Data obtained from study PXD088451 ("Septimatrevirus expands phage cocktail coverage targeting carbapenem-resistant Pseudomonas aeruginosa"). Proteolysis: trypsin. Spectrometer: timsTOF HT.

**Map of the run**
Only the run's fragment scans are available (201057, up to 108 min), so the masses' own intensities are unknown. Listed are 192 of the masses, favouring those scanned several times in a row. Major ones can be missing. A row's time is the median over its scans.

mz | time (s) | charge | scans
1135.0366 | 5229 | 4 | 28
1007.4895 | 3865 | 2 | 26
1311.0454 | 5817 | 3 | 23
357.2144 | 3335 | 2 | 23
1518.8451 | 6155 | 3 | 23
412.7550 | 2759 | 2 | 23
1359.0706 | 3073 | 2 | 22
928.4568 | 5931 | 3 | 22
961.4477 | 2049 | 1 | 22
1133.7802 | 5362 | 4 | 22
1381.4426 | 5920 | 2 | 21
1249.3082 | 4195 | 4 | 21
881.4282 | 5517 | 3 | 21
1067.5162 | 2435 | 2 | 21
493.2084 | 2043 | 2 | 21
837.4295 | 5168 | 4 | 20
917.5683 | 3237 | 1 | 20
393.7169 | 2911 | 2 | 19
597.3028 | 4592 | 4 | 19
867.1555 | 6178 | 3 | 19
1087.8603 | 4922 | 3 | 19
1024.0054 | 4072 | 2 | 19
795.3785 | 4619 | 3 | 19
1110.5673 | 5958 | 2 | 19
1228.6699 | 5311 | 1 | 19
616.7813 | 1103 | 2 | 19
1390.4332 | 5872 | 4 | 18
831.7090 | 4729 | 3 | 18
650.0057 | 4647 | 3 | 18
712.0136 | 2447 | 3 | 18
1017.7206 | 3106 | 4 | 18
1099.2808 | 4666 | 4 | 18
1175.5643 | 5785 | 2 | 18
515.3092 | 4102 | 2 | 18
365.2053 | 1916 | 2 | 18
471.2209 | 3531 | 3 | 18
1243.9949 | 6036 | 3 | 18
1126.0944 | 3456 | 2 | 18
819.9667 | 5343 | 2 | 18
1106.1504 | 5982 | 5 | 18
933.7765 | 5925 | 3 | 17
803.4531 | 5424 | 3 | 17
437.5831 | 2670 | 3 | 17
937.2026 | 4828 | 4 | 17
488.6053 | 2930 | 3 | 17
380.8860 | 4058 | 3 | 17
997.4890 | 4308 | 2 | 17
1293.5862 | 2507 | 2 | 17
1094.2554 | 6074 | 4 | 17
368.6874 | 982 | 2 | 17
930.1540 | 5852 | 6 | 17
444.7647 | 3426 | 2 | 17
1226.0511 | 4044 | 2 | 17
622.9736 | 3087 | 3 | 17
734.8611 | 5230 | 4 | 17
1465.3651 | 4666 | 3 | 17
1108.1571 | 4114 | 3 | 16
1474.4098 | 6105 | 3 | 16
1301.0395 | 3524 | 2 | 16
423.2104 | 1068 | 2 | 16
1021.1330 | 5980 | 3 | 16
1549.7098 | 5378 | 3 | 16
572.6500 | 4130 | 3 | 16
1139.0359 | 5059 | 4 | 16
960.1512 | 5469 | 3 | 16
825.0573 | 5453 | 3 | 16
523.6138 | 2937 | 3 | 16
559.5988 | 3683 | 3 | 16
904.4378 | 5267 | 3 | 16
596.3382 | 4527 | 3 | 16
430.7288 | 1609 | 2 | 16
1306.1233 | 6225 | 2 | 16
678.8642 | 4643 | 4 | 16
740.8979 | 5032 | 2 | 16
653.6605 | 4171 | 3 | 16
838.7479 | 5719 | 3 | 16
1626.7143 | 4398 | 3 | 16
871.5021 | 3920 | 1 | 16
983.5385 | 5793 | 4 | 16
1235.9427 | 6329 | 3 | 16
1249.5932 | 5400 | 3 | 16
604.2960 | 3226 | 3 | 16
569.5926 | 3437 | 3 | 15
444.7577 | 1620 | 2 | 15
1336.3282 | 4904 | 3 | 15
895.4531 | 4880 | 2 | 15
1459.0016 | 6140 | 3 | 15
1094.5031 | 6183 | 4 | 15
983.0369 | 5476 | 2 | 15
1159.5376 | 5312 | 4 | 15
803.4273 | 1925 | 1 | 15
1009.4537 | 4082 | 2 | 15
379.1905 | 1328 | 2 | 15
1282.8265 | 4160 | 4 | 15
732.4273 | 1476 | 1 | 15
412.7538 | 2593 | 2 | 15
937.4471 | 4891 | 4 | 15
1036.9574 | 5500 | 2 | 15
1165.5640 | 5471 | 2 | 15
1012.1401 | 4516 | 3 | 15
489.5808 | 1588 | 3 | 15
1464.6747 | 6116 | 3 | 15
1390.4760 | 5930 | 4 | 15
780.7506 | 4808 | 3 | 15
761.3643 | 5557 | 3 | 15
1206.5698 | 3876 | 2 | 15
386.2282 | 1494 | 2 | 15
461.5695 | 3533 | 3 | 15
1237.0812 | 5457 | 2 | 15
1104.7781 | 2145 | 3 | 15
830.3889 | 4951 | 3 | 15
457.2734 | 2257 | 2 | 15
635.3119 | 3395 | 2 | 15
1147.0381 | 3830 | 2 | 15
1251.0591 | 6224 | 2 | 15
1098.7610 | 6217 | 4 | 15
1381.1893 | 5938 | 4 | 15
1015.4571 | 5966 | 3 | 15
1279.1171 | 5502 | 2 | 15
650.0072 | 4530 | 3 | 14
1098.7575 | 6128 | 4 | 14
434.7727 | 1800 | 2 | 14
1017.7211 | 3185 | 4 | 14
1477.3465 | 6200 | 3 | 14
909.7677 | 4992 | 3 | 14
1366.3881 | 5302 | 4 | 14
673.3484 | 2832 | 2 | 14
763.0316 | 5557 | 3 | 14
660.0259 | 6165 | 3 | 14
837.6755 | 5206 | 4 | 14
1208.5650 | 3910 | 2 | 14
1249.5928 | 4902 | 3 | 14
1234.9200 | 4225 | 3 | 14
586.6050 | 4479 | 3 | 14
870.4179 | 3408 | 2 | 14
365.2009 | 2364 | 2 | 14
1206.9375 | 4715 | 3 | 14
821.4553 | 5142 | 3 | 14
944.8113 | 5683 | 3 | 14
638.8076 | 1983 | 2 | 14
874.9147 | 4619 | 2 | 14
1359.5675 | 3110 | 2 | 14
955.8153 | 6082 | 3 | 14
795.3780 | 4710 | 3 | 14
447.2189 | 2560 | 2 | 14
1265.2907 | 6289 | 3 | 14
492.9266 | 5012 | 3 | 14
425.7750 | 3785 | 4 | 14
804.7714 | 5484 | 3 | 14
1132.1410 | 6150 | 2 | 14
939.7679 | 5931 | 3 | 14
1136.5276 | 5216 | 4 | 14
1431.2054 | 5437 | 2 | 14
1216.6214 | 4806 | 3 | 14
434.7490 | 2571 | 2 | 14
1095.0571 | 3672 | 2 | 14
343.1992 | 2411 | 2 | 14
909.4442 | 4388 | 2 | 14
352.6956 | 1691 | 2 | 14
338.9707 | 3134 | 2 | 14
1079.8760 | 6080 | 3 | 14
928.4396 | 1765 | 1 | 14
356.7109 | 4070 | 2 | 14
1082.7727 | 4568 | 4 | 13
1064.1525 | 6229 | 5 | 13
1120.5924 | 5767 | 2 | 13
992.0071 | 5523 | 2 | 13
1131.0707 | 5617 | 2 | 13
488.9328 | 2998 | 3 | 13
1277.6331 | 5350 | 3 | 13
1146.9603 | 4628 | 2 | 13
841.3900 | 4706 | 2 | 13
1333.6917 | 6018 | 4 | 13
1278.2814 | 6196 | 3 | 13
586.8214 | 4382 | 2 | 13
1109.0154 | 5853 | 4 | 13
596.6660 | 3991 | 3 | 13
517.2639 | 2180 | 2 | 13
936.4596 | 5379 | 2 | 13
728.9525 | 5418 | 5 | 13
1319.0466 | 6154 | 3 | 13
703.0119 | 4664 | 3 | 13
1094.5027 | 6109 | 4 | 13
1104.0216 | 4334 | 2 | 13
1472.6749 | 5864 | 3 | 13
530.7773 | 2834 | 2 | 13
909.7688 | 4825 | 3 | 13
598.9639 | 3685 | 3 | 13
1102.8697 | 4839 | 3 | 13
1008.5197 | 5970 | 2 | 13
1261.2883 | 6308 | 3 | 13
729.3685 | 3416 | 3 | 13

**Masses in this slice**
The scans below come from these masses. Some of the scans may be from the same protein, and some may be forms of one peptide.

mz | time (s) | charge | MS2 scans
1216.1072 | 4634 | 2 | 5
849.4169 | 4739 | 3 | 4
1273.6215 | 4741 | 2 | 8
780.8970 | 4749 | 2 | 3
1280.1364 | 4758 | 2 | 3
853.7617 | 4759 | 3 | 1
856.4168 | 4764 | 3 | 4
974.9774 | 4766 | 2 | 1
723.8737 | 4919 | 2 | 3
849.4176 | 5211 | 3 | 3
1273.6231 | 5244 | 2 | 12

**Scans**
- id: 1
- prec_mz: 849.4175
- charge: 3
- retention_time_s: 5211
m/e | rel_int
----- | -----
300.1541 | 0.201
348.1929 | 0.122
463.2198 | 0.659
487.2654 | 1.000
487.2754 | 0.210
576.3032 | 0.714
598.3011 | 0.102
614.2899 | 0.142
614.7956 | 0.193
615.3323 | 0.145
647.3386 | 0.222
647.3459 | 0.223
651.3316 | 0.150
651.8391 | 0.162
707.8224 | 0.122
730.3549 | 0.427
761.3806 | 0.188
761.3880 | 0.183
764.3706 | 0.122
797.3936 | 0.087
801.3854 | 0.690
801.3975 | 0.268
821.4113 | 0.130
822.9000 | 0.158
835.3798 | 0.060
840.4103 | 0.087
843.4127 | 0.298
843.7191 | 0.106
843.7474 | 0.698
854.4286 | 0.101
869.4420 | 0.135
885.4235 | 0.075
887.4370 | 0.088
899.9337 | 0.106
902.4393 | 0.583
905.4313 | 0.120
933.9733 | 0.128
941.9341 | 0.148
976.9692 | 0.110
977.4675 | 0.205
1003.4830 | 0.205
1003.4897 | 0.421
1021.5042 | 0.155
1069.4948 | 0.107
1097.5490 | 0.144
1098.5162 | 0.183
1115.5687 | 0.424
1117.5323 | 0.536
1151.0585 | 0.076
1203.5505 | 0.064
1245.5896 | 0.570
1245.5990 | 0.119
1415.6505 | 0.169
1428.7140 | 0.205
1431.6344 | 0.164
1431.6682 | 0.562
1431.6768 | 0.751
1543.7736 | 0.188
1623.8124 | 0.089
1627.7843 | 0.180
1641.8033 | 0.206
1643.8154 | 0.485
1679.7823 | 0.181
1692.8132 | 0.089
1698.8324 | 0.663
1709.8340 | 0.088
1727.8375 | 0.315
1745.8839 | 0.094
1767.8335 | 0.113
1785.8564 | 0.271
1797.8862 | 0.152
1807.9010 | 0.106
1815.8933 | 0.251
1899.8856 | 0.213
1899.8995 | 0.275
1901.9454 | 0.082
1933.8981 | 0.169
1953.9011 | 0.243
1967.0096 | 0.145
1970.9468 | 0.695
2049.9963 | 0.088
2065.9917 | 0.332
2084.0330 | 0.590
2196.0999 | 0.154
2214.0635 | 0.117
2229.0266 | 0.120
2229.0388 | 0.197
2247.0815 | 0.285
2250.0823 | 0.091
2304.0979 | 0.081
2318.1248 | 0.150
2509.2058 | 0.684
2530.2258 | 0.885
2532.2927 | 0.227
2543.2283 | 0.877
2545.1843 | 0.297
Potential peptides: {"N[Deamidated]LAYIANSGPLWQNTTADQPGWK": "90%"}
Protein: Tail fiber protein (A0AB39AI84, Pseudomonas phage Baskent_P2_ICU)
Assignments:
| m/z | ion |
|---|---|
| 487.2654 | y4 |
| 615.3323 | y5 |
| 730.3549 | y6 |
| 801.3854 | y7 |
| 902.4393 | y8 |
| 1003.4830 | y9 |
| 1117.5323 | y10 |
| 1245.5896 | y11 |
| 1431.6682 | y12 |
| 1641.8033 | y14 |
| 821.4113 | y14^2+ |
| 1698.8324 | y15 |
| 1785.8564 | y16 |
| 1899.8995 | y17 |
| 1970.9468 | y18 |
| 2084.0330 | y19 |
| 2247.0815 | y20 |
| 2318.1248 | y21 |
| 300.1541 | b3 |
| 463.2198 | b4 |
| 576.3032 | b5 |
| 647.3386 | b6 |
| 761.3806 | b7 |
| 905.4313 | b9 |
| 1115.5687 | b11 |
| 1543.7736 | b14 |
| 1745.8839 | b16 |
| 2214.0635 | b21 |
| 598.3011 | y5-17 |
| 885.4235 | y8-17 |
| 614.2899 | y11-18^2+ |
| 707.8224 | y12-17^2+ |
| 764.3706 | y13-17^2+ |
| 1623.8124 | y14-18 |
| 1767.8335 | y16-18 |
| 941.9341 | y17-17^2+ |
| 1953.9011 | y18-17 |
| 976.9692 | y18-18^2+ |
| 977.4675 | y18-17^2+ |
| 2065.9917 | y19-18 |
| 2229.0388 | y20-18 |
| 1151.0585 | y21-17^2+ |
| 887.4370 | b9-18 |
| 1097.5490 | b11-18 |
| 1627.7843 | b15-17 |
| 1727.8375 | b16-18 |
| 843.4127 | precursor-18^3+ |
| 843.7474 | precursor-17^3+ |
| 348.1929 | int LAY |
| 614.7956 | y11-18^2+ isotope |

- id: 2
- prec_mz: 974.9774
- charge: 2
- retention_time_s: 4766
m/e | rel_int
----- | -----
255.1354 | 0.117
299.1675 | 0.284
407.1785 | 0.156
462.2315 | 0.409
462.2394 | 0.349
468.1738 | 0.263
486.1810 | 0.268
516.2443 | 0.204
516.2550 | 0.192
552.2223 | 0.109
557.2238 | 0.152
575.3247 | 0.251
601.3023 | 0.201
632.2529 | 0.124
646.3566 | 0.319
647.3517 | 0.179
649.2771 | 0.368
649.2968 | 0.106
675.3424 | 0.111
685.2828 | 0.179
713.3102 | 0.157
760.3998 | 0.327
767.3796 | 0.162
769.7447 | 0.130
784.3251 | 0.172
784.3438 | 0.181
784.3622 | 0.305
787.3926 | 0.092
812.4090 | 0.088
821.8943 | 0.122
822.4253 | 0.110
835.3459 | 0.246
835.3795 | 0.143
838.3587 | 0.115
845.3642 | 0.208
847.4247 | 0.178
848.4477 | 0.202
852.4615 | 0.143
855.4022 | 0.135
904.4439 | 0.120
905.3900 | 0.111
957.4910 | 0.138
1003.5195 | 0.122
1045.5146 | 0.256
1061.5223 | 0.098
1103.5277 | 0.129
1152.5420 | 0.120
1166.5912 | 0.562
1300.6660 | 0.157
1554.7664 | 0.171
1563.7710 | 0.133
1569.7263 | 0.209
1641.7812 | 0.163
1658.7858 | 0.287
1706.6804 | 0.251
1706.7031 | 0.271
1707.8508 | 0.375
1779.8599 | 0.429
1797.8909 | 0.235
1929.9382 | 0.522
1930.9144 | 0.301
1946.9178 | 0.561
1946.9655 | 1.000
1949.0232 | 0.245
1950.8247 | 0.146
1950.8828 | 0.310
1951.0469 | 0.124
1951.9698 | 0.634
Potential peptides: {"NLAYIANSGPLWQNTTAD": "99%"}
Protein: Tail fiber protein (A0AB39AI84, Pseudomonas phage Baskent_P2_ICU)
Assignments:
| m/z | ion |
|---|---|
| 407.1785 | y4 |
| 649.2771 | y6 |
| 835.3459 | y7 |
| 1045.5146 | y9 |
| 299.1675 | b3 |
| 462.2315 | b4 |
| 575.3247 | b5 |
| 646.3566 | b6 |
| 760.3998 | b7 |
| 847.4247 | b8 |
| 904.4439 | b9 |
| 1300.6660 | b12 |
| 632.2529 | y6-17 |
| 1797.8909 | b17-18 |

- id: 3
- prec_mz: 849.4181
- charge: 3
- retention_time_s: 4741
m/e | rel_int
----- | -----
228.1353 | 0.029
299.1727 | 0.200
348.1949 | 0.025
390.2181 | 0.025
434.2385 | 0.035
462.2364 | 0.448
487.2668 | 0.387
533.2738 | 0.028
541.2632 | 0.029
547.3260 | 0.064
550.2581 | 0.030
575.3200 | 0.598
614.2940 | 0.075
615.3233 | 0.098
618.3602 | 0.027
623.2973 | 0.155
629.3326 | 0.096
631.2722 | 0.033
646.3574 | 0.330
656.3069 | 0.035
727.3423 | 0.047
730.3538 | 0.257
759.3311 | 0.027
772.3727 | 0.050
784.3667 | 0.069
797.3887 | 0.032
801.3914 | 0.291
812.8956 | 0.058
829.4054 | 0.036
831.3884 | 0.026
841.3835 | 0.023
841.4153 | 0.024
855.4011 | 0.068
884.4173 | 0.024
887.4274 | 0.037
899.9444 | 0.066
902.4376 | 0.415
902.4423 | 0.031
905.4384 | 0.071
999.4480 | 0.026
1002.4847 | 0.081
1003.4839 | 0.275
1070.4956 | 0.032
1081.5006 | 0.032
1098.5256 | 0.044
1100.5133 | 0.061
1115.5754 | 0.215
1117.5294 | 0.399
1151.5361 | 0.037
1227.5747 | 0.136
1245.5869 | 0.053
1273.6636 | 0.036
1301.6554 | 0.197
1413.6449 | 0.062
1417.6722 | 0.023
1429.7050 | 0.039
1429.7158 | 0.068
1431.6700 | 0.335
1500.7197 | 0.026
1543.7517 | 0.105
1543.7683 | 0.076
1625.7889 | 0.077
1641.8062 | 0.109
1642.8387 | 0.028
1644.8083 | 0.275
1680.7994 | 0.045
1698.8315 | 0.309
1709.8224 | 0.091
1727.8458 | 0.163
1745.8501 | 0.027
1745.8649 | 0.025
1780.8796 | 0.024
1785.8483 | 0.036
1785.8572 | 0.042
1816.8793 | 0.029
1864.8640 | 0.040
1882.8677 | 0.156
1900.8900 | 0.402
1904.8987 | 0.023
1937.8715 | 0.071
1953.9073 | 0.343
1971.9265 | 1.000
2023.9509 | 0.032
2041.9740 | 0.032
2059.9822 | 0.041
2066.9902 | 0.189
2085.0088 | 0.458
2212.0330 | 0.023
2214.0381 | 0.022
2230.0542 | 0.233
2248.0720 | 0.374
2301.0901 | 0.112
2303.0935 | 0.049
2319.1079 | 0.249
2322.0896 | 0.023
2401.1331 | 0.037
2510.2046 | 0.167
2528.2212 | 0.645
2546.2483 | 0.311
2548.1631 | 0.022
Same precursor as scan 1, but 8 min earlier. A modification may sit on another residue here, which would move the fragments between the two sites. The peaks in common include scan 1's y8, y9, y10, y11, y12, y14, y15 and y16.
Potential peptides: {"NLAYIAN[Deamidated]SGPLWQNTTADQPGWK": "99%"}
Protein: Tail fiber protein (A0AB39AI84, Pseudomonas phage Baskent_P2_ICU)
Assignments:
| m/z | ion |
|---|---|
| 390.2181 | y3 |
| 487.2668 | y4 |
| 615.3233 | y5 |
| 730.3538 | y6 |
| 801.3914 | y7 |
| 902.4376 | y8 |
| 1003.4839 | y9 |
| 1117.5294 | y10 |
| 1245.5869 | y11 |
| 623.2973 | y11^2+ |
| 1431.6700 | y12 |
| 1641.8062 | y14 |
| 1698.8315 | y15 |
| 1785.8572 | y16 |
| 1900.8900 | y17 |
| 1971.9265 | y18 |
| 2085.0088 | y19 |
| 2248.0720 | y20 |
| 2319.1079 | y21 |
| 228.1353 | b2 |
| 299.1727 | b3 |
| 462.2364 | b4 |
| 575.3200 | b5 |
| 646.3574 | b6 |
| 905.4384 | b9 |
| 1002.4847 | b10 |
| 1115.5754 | b11 |
| 1301.6554 | b12 |
| 1429.7158 | b13 |
| 1543.7517 | b14 |
| 1644.8083 | b15 |
| 1745.8501 | b16 |
| 1816.8793 | b17 |
| 2059.9822 | b19 |
| 2214.0381 | b21 |
| 784.3667 | y7-17 |
| 1100.5133 | y10-17 |
| 550.2581 | y10-18^2+ |
| 1227.5747 | y11-18 |
| 614.2940 | y11-18^2+ |
| 812.8956 | y14-17^2+ |
| 1882.8677 | y17-18 |
| 1953.9073 | y18-18 |
| 2066.9902 | y19-18 |
| 2230.0542 | y20-18 |
| 2301.0901 | y21-18 |
| 1151.5361 | y21-17^2+ |
| 629.3326 | b6-17 |
| 831.3884 | b8-17 |
| 887.4274 | b9-18 |
| 1727.8458 | b16-18 |
| 2041.9740 | b19-18 |
| 434.2385 | a4 |
| 547.3260 | a5 |
| 618.3602 | a6 |
| 1273.6636 | a12 |
| 2546.2483 | precursor |
| 348.1949 | int LAY |

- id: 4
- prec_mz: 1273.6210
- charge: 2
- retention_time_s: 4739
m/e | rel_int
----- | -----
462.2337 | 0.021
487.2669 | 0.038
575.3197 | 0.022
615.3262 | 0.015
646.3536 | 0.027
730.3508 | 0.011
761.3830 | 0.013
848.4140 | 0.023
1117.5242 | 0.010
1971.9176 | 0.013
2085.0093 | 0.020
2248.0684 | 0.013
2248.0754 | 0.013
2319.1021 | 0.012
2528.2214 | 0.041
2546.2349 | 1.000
Same neutral mass as scan 1, at another charge, but 8 min earlier. A modification may sit on another residue here, which would move the fragments between the two sites. The peaks in common include that scan's b7, y4, y5, y6 and y10.
Potential peptides: {"NLAYIAN[Deamidated]SGPLWQNTTADQPGWK": "99%"}
Protein: Tail fiber protein (A0AB39AI84, Pseudomonas phage Baskent_P2_ICU)
Assignments:
| m/z | ion |
|---|---|
| 487.2669 | y4 |
| 615.3262 | y5 |
| 730.3508 | y6 |
| 1117.5242 | y10 |
| 1971.9176 | y18 |
| 2085.0093 | y19 |
| 2248.0684 | y20 |
| 2319.1021 | y21 |
| 462.2337 | b4 |
| 575.3197 | b5 |
| 646.3536 | b6 |
| 761.3830 | b7 |
| 848.4140 | b8 |
| 2546.2349 | precursor |

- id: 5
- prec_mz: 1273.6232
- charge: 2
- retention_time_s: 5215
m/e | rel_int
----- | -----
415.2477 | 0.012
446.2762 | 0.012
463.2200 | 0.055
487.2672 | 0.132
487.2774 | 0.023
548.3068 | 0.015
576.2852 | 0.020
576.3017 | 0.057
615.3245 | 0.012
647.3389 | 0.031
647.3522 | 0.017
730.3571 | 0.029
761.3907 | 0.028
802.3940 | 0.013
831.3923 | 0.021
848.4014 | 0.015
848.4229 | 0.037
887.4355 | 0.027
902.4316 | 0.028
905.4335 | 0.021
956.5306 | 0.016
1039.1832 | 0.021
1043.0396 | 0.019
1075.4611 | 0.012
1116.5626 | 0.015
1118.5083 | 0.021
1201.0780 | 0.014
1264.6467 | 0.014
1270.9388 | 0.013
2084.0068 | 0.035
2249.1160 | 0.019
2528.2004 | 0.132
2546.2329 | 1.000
Same neutral mass as scan 3, in a different charge state, but 8 min later. A modification may sit on another residue here, which would move the fragments between the two sites. Recurring here: scan 3's b9, y4, y5, y6 and y8.
Potential peptides: {"N[Deamidated]LAYIANSGPLWQNTTADQPGWK": "85%"}
Protein: Tail fiber protein (A0AB39AI84, Pseudomonas phage Baskent_P2_ICU)
Assignments:
| m/z | ion |
|---|---|
| 487.2672 | y4 |
| 615.3245 | y5 |
| 730.3571 | y6 |
| 902.4316 | y8 |
| 2084.0068 | y19 |
| 463.2200 | b4 |
| 576.3017 | b5 |
| 647.3389 | b6 |
| 761.3907 | b7 |
| 848.4229 | b8 |
| 905.4335 | b9 |
| 831.3923 | b8-17 |
| 887.4355 | b9-18 |
| 548.3068 | a5 |
| 2546.2329 | precursor |

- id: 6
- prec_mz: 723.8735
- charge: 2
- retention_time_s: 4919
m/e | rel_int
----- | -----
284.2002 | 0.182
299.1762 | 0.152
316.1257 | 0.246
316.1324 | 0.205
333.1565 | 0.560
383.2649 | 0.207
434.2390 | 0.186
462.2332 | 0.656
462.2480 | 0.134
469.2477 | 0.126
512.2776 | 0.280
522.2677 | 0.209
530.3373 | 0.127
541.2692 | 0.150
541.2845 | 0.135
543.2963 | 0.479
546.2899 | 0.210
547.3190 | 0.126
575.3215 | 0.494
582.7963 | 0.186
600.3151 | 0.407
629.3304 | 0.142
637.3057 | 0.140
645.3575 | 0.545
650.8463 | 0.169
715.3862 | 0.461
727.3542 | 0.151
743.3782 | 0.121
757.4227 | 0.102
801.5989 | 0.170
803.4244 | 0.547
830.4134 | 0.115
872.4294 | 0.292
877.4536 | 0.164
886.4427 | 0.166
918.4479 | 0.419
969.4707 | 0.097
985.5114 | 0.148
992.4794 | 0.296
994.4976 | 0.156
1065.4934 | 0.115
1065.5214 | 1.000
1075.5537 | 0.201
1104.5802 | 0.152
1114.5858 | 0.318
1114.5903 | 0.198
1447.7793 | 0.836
Relative to scan 2, the neutral mass is about 502.21 Da lighter. The peaks in common include scan 2's b3, b4 and b5. Shifted by that mass: scan 2's y9 to 543.2963 (y4 here).
Potential peptides: {"NLAYIANSGPLWQ": "99%"}
Protein: Tail fiber protein (A0AB39AI84, Pseudomonas phage Baskent_P2_ICU)
Assignments:
| m/z | ion |
|---|---|
| 333.1565 | y2 |
| 543.2963 | y4 |
| 600.3151 | y5 |
| 872.4294 | y8 |
| 985.5114 | y9 |
| 299.1762 | b3 |
| 462.2332 | b4 |
| 575.3215 | b5 |
| 1114.5903 | b11 |
| 316.1324 | y2-17 |
| 629.3304 | b6-17 |
| 743.3782 | b7-17 |
| 830.4134 | b8-17 |
| 886.4427 | b9-18 |
| 434.2390 | a4 |

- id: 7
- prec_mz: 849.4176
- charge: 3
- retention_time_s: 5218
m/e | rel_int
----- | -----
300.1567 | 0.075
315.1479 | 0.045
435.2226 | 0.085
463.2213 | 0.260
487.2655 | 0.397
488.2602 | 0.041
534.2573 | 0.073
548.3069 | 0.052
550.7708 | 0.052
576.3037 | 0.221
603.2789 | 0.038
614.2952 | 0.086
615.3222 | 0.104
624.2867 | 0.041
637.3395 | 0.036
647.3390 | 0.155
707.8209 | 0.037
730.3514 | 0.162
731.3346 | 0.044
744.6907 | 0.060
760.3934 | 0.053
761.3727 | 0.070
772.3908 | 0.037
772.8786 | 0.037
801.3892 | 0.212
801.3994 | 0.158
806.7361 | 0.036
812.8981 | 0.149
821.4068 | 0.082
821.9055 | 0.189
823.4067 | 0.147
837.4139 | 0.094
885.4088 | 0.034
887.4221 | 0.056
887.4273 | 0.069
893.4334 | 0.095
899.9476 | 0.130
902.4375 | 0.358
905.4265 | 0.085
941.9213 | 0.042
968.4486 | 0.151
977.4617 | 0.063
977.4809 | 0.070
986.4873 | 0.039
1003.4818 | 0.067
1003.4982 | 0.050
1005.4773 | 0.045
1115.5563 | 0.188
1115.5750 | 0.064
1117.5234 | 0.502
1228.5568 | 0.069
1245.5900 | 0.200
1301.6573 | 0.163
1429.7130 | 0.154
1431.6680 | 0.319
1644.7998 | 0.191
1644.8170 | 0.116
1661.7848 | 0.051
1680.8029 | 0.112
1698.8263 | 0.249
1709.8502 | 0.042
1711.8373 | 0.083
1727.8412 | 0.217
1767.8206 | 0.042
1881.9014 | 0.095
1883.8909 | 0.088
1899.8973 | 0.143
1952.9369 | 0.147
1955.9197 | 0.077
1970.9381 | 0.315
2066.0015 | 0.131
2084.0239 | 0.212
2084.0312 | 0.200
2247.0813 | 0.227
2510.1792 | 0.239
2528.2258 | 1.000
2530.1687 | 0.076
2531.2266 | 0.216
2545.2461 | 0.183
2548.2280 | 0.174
Same precursor as scan 1 and at about the same time. Recurring here: that scan's y11, y12, y14^2+, y15, y17, y18, y19 and y20.
Potential peptides: {"N[Deamidated]LAYIANSGPLWQNTTADQPGWK": "95%"}
Protein: Tail fiber protein (A0AB39AI84, Pseudomonas phage Baskent_P2_ICU)
Assignments:
| m/z | ion |
|---|---|
| 487.2655 | y4 |
| 615.3222 | y5 |
| 730.3514 | y6 |
| 801.3892 | y7 |
| 902.4375 | y8 |
| 1003.4818 | y9 |
| 1117.5234 | y10 |
| 1245.5900 | y11 |
| 1431.6680 | y12 |
| 772.8786 | y13^2+ |
| 821.4068 | y14^2+ |
| 1698.8263 | y15 |
| 893.4334 | y16^2+ |
| 1899.8973 | y17 |
| 1970.9381 | y18 |
| 2084.0239 | y19 |
| 2247.0813 | y20 |
| 300.1567 | b3 |
| 463.2213 | b4 |
| 576.3037 | b5 |
| 647.3390 | b6 |
| 1115.5750 | b11 |
| 1301.6573 | b12 |
| 1429.7130 | b13 |
| 1644.7998 | b15 |
| 885.4088 | y8-17 |
| 1228.5568 | y11-17 |
| 614.2952 | y11-18^2+ |
| 707.8209 | y12-17^2+ |
| 812.8981 | y14-17^2+ |
| 1680.8029 | y15-18 |
| 1881.9014 | y17-18 |
| 1952.9369 | y18-18 |
| 977.4617 | y18-17^2+ |
| 2066.0015 | y19-18 |
| 887.4273 | b9-18 |
| 1727.8412 | b16-18 |
| 435.2226 | a4 |
| 548.3069 | a5 |
| 315.1479 | int WQ |

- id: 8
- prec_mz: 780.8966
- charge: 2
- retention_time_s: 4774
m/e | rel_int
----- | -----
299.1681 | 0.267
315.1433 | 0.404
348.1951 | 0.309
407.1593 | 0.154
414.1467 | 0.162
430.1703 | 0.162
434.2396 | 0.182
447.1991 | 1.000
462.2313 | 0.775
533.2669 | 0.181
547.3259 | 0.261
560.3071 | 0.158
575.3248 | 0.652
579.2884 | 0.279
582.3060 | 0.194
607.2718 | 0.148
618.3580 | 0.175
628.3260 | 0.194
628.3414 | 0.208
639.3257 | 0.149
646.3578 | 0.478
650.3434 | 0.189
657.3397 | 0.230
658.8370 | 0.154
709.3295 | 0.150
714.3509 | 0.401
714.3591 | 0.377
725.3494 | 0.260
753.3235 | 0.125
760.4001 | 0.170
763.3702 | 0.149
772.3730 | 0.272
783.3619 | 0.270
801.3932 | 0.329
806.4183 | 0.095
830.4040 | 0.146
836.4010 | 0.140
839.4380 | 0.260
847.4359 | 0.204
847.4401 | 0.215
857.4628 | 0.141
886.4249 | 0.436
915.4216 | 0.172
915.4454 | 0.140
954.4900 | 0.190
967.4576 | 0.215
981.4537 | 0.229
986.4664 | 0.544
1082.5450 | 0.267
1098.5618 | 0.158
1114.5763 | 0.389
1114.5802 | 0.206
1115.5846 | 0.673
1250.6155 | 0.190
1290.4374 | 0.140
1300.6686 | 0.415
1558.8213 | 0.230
Against scan 6, this peptide measures about 114.05 Da heavier. The peaks in common include that scan's b3, b4, b5 and b11. Moved by the same mass: scan 6's y2 to 447.1991 (y3 here), y4 to 657.3397 (y5 here), y5 to 714.3591 (y6 here), y8 to 986.4664 (y9 here).
Potential peptides: {"NLAYIANSGPLWQN": "99%"}
Protein: Tail fiber protein (A0AB39AI84, Pseudomonas phage Baskent_P2_ICU)
Assignments:
| m/z | ion |
|---|---|
| 447.1991 | y3 |
| 657.3397 | y5 |
| 714.3591 | y6 |
| 801.3932 | y7 |
| 915.4216 | y8 |
| 986.4664 | y9 |
| 299.1681 | b3 |
| 462.2313 | b4 |
| 575.3248 | b5 |
| 646.3578 | b6 |
| 760.4001 | b7 |
| 847.4359 | b8 |
| 1114.5802 | b11 |
| 1300.6686 | b12 |
| 430.1703 | y3-17 |
| 1082.5450 | y10-17 |
| 628.3414 | b6-18 |
| 830.4040 | b8-17 |
| 886.4249 | b9-18 |
| 434.2396 | a4 |
| 547.3259 | a5 |
| 618.3580 | a6 |
| 772.3730 | precursor-17^2+ |
| 315.1433 | int WQ |
| 348.1951 | int LAY |

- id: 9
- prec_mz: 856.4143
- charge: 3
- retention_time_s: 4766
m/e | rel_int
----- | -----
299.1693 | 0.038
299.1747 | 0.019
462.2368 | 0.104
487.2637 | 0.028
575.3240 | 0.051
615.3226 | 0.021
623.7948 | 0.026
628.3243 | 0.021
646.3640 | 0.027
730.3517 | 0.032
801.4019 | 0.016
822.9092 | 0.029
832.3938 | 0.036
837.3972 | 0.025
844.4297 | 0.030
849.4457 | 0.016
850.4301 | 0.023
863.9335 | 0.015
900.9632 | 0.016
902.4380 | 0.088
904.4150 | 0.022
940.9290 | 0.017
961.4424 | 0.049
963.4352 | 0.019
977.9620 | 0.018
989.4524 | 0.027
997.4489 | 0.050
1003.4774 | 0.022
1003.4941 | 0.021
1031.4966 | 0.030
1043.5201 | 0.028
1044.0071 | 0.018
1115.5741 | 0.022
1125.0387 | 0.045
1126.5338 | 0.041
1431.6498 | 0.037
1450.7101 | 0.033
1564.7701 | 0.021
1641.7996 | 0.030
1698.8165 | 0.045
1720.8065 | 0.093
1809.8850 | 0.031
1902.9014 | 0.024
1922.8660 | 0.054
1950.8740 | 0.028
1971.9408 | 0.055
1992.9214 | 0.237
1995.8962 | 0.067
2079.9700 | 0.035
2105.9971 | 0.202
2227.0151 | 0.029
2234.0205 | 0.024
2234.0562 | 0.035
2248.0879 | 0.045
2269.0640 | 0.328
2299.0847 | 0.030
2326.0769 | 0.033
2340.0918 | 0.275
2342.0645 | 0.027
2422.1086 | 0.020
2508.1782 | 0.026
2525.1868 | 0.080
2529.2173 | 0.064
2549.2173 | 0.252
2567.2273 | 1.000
Potential peptides: unidentified

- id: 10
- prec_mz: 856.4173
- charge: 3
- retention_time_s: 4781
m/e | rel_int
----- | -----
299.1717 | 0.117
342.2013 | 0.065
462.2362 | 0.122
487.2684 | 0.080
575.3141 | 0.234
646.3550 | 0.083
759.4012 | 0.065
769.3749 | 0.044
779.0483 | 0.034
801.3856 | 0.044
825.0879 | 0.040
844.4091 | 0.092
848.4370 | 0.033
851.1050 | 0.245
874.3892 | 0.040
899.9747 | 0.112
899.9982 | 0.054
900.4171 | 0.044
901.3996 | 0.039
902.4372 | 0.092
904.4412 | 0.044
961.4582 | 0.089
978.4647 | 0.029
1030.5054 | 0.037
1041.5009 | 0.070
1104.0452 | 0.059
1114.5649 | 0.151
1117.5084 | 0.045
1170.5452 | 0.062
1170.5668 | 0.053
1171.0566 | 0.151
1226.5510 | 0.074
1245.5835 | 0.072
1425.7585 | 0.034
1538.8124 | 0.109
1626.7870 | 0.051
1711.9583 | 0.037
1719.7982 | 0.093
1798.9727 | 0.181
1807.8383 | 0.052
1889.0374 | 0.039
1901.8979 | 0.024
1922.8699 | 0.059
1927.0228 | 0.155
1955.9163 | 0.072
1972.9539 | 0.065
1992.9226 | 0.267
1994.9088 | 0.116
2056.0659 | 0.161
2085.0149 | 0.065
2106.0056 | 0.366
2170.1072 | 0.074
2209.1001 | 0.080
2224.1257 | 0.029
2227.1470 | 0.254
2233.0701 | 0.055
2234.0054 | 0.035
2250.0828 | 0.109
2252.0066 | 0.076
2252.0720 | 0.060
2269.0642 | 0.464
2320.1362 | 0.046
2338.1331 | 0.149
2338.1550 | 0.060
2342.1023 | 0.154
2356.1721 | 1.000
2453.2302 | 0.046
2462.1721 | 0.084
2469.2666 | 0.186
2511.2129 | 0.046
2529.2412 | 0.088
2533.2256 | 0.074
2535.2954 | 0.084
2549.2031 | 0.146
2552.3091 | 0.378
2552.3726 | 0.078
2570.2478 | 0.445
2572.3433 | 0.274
Potential peptides: unidentified

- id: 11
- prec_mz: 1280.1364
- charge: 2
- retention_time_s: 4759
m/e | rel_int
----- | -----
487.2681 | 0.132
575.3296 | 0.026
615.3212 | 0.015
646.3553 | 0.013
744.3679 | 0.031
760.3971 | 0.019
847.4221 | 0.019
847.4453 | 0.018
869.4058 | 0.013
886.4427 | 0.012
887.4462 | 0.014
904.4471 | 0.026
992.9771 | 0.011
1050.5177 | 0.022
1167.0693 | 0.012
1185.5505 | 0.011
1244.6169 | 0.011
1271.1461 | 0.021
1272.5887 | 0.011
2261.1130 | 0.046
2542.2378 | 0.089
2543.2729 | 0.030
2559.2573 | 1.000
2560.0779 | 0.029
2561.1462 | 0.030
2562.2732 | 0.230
Potential peptides: no reliable match

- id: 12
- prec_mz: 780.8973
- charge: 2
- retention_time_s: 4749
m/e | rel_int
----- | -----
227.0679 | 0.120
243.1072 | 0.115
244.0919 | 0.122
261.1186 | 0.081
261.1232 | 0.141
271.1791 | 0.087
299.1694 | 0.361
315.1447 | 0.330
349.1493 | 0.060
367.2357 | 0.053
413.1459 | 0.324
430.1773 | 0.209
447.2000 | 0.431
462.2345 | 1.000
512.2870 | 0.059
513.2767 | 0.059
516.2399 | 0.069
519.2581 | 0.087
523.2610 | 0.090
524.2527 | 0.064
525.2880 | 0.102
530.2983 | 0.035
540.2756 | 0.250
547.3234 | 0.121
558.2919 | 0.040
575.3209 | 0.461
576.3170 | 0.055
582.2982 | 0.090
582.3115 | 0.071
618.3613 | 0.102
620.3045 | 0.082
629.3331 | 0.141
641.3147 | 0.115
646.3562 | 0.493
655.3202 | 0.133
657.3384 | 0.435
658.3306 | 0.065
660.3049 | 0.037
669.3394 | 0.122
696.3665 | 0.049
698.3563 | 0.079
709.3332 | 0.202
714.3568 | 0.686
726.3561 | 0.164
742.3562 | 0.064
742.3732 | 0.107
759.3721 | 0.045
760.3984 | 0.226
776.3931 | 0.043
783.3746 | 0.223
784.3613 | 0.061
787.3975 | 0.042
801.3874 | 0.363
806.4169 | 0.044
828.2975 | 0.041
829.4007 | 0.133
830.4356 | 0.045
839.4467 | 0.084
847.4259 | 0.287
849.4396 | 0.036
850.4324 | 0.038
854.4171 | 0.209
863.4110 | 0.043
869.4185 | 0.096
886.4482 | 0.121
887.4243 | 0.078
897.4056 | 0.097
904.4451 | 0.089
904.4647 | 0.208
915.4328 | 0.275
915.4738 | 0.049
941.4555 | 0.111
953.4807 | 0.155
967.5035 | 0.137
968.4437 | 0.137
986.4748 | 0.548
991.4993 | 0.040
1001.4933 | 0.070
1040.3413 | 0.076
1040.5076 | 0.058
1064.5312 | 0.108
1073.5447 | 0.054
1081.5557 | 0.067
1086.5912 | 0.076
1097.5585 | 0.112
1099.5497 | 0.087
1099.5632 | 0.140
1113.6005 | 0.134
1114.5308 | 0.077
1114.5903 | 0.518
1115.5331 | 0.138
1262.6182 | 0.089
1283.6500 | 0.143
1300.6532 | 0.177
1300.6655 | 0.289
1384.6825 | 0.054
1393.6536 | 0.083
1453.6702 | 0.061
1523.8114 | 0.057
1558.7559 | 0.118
Same precursor as scan 8 and at about the same time. The peaks in common include that scan's b11, b12, y3, y5, y6, y7, y8 and y9.
Potential peptides: {"NLAYIANSGPLWQN": "99%"}
Protein: Tail fiber protein (A0AB39AI84, Pseudomonas phage Baskent_P2_ICU)
Assignments:
| m/z | ion |
|---|---|
| 261.1186 | y2 |
| 447.2000 | y3 |
| 657.3384 | y5 |
| 714.3568 | y6 |
| 801.3874 | y7 |
| 915.4328 | y8 |
| 986.4748 | y9 |
| 1099.5497 | y10 |
| 1262.6182 | y11 |
| 299.1694 | b3 |
| 462.2345 | b4 |
| 575.3209 | b5 |
| 646.3562 | b6 |
| 760.3984 | b7 |
| 847.4259 | b8 |
| 904.4451 | b9 |
| 1001.4933 | b10 |
| 1114.5903 | b11 |
| 1300.6655 | b12 |
| 243.1072 | y2-18 |
| 244.0919 | y2-17 |
| 430.1773 | y3-17 |
| 783.3746 | y7-18 |
| 784.3613 | y7-17 |
| 968.4437 | y9-18 |
| 1081.5557 | y10-18 |
| 558.2919 | b5-17 |
| 629.3331 | b6-17 |
| 886.4482 | b9-18 |
| 887.4243 | b9-17 |
| 1097.5585 | b11-17 |
| 1283.6500 | b12-17 |
| 271.1791 | a3 |
| 547.3234 | a5 |
| 618.3613 | a6 |
| 1086.5912 | a11 |
| 315.1447 | int WQ |

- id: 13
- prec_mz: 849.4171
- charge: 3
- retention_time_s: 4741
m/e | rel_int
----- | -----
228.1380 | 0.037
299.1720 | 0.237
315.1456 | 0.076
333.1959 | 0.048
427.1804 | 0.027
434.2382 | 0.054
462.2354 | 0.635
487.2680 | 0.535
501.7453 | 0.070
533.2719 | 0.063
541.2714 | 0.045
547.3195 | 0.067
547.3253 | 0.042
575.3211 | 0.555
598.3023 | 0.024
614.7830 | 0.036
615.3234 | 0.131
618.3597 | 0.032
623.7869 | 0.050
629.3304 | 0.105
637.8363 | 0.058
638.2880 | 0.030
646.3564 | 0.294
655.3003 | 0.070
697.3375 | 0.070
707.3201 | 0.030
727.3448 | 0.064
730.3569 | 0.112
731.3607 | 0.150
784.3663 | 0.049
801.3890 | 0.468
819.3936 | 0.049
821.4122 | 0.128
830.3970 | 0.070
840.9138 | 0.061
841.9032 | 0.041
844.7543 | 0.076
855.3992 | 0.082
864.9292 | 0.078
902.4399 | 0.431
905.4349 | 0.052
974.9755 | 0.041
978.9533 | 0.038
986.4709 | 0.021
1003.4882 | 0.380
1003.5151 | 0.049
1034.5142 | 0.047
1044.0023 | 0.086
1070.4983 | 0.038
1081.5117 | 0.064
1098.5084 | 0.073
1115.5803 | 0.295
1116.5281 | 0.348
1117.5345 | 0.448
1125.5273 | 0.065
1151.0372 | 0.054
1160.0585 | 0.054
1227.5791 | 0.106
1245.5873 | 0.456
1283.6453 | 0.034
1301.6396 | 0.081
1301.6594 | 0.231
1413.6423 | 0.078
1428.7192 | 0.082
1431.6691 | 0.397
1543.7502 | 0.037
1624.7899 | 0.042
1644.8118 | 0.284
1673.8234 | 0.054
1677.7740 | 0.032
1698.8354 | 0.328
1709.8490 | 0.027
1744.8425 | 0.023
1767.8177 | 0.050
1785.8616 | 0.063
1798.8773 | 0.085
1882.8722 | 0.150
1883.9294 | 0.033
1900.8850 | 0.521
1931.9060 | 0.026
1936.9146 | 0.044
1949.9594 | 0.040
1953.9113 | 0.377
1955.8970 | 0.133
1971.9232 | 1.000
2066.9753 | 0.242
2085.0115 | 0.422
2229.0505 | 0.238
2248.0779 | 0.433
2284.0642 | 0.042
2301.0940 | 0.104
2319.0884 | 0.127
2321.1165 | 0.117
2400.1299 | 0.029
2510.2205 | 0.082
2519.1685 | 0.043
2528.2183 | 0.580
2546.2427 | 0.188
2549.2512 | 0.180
The same precursor as scan 1, but 8 min earlier. A modification may sit on another residue here, which would move the fragments between the two sites. The peaks in common include that scan's y8, y9, y10, y11, y12, y14^2+, y15 and y16.
Potential peptides: {"NLAYIAN[Deamidated]SGPLWQNTTADQPGWK": "98%"}
Protein: Tail fiber protein (A0AB39AI84, Pseudomonas phage Baskent_P2_ICU)
Assignments:
| m/z | ion |
|---|---|
| 333.1959 | y2 |
| 487.2680 | y4 |
| 615.3234 | y5 |
| 730.3569 | y6 |
| 801.3890 | y7 |
| 902.4399 | y8 |
| 1003.4882 | y9 |
| 1117.5345 | y10 |
| 1245.5873 | y11 |
| 1431.6691 | y12 |
| 821.4122 | y14^2+ |
| 1698.8354 | y15 |
| 1785.8616 | y16 |
| 1900.8850 | y17 |
| 1971.9232 | y18 |
| 986.4709 | y18^2+ |
| 2085.0115 | y19 |
| 2248.0779 | y20 |
| 2319.0884 | y21 |
| 1160.0585 | y21^2+ |
| 228.1380 | b2 |
| 299.1720 | b3 |
| 462.2354 | b4 |
| 575.3211 | b5 |
| 646.3564 | b6 |
| 905.4349 | b9 |
| 1115.5803 | b11 |
| 1301.6594 | b12 |
| 1543.7502 | b14 |
| 1644.8118 | b15 |
| 1931.9060 | b18 |
| 2400.1299 | b22 |
| 598.3023 | y5-17 |
| 784.3663 | y7-17 |
| 1227.5791 | y11-18 |
| 614.7830 | y11-17^2+ |
| 1413.6423 | y12-18 |
| 1624.7899 | y14-17 |
| 840.9138 | y15-18^2+ |
| 1882.8722 | y17-18 |
| 1953.9113 | y18-18 |
| 2066.9753 | y19-18 |
| 2301.0940 | y21-18 |
| 1151.0372 | y21-18^2+ |
| 629.3304 | b6-17 |
| 830.3970 | b8-18 |
| 1283.6453 | b12-18 |
| 1798.8773 | b17-18 |
| 434.2382 | a4 |
| 547.3253 | a5 |
| 618.3597 | a6 |
| 2546.2427 | precursor |
| 315.1456 | int WQ |

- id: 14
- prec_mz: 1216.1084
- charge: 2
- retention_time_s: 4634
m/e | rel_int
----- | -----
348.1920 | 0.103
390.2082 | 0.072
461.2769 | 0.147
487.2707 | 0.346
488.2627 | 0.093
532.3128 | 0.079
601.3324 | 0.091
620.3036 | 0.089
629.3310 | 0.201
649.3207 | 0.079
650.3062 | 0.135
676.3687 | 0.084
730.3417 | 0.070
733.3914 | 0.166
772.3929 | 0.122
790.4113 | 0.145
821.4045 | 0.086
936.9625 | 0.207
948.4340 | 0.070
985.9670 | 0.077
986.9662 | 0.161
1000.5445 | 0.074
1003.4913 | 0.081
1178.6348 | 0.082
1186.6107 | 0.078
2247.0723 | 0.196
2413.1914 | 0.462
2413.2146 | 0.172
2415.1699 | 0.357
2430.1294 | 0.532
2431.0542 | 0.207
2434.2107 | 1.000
Compared with scan 4, this peptide measures about 115.03 Da lighter. The peaks in common include that scan's y4 and y6. Moved by the same mass: scan 4's b8 to 733.3914 (b7 here).
Potential peptides: {"LAYIANSGPLWQNTTADQPGWK": "99%"}
Protein: Tail fiber protein (A0AB39AI84, Pseudomonas phage Baskent_P2_ICU)
Assignments:
| m/z | ion |
|---|---|
| 390.2082 | y3 |
| 487.2707 | y4 |
| 730.3417 | y6 |
| 1003.4913 | y9 |
| 821.4045 | y14^2+ |
| 985.9670 | y18^2+ |
| 2247.0723 | y20 |
| 348.1920 | b3 |
| 461.2769 | b4 |
| 532.3128 | b5 |
| 733.3914 | b7 |
| 790.4113 | b8 |
| 1000.5445 | b10 |
| 1186.6107 | b11 |
| 629.3310 | b6-17 |
| 772.3929 | b8-18 |

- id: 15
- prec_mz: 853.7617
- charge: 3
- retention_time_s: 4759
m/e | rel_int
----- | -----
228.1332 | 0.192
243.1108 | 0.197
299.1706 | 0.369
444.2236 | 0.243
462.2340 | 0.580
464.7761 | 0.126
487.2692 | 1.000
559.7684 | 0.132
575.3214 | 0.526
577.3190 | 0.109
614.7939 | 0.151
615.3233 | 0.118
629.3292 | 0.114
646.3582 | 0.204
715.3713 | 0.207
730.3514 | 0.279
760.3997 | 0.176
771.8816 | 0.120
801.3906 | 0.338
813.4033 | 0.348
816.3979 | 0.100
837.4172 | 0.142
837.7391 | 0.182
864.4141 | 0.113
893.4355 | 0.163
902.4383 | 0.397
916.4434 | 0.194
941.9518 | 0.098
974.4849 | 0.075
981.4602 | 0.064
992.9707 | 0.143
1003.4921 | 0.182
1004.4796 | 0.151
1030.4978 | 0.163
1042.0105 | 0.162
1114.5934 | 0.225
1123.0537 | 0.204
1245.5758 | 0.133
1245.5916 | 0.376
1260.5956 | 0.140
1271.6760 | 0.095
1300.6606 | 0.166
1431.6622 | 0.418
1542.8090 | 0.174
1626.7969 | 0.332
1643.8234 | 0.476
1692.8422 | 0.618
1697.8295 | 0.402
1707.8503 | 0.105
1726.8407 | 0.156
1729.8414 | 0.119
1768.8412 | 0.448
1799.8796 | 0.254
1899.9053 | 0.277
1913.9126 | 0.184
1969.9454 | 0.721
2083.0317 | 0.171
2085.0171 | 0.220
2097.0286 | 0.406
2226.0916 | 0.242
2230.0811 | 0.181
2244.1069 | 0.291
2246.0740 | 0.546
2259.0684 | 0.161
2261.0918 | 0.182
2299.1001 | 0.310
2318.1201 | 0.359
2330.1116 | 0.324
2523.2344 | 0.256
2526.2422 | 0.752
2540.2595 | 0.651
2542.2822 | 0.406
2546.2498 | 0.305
Potential peptides: no reliable match

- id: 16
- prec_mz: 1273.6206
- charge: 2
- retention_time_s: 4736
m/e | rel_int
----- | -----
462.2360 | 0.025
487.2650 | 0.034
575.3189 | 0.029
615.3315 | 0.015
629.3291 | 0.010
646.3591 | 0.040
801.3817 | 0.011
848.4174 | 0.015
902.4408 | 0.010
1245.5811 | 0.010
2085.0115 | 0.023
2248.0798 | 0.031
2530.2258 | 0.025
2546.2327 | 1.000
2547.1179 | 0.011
The same precursor as scan 4 and at about the same time. Shared peaks include scan 4's b4, b5, b6, b8, y4, y5, y19 and y20.
Potential peptides: {"NLAYIAN[Deamidated]SGPLWQNTTADQPGWK": "85%"}
Protein: Tail fiber protein (A0AB39AI84, Pseudomonas phage Baskent_P2_ICU)
Assignments:
| m/z | ion |
|---|---|
| 487.2650 | y4 |
| 615.3315 | y5 |
| 801.3817 | y7 |
| 902.4408 | y8 |
| 1245.5811 | y11 |
| 2085.0115 | y19 |
| 2248.0798 | y20 |
| 462.2360 | b4 |
| 575.3189 | b5 |
| 646.3591 | b6 |
| 848.4174 | b8 |
| 629.3291 | b6-17 |
| 2546.2327 | precursor |

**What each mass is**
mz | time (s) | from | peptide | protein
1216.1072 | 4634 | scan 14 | LAYIANSGPLWQNTTADQPGWK | Tail fiber protein (A0AB39AI84)
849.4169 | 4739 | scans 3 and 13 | NLAYIAN[Deamidated]SGPLWQNTTADQPGWK | Tail fiber protein (A0AB39AI84)
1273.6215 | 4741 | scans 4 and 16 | NLAYIAN[Deamidated]SGPLWQNTTADQPGWK | Tail fiber protein (A0AB39AI84)
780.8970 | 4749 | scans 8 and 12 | NLAYIANSGPLWQN | Tail fiber protein (A0AB39AI84)
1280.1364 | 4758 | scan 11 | unknown | -
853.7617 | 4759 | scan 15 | unknown | -
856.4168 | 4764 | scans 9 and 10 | unknown | -
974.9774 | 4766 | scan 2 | NLAYIANSGPLWQNTTAD | Tail fiber protein (A0AB39AI84)
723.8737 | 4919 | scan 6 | NLAYIANSGPLWQ | Tail fiber protein (A0AB39AI84)
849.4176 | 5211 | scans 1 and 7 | N[Deamidated]LAYIANSGPLWQNTTADQPGWK | Tail fiber protein (A0AB39AI84)
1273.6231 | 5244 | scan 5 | N[Deamidated]LAYIANSGPLWQNTTADQPGWK | Tail fiber protein (A0AB39AI84)

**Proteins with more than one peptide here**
- Scans 1, 2, 3, 4, 5, 6, 7, 8, 12, 13, 14 and 16: 5 peptides of Tail fiber protein (A0AB39AI84, Pseudomonas phage Baskent_P2_ICU). These scans cover residues 457-479 of its 964 residues.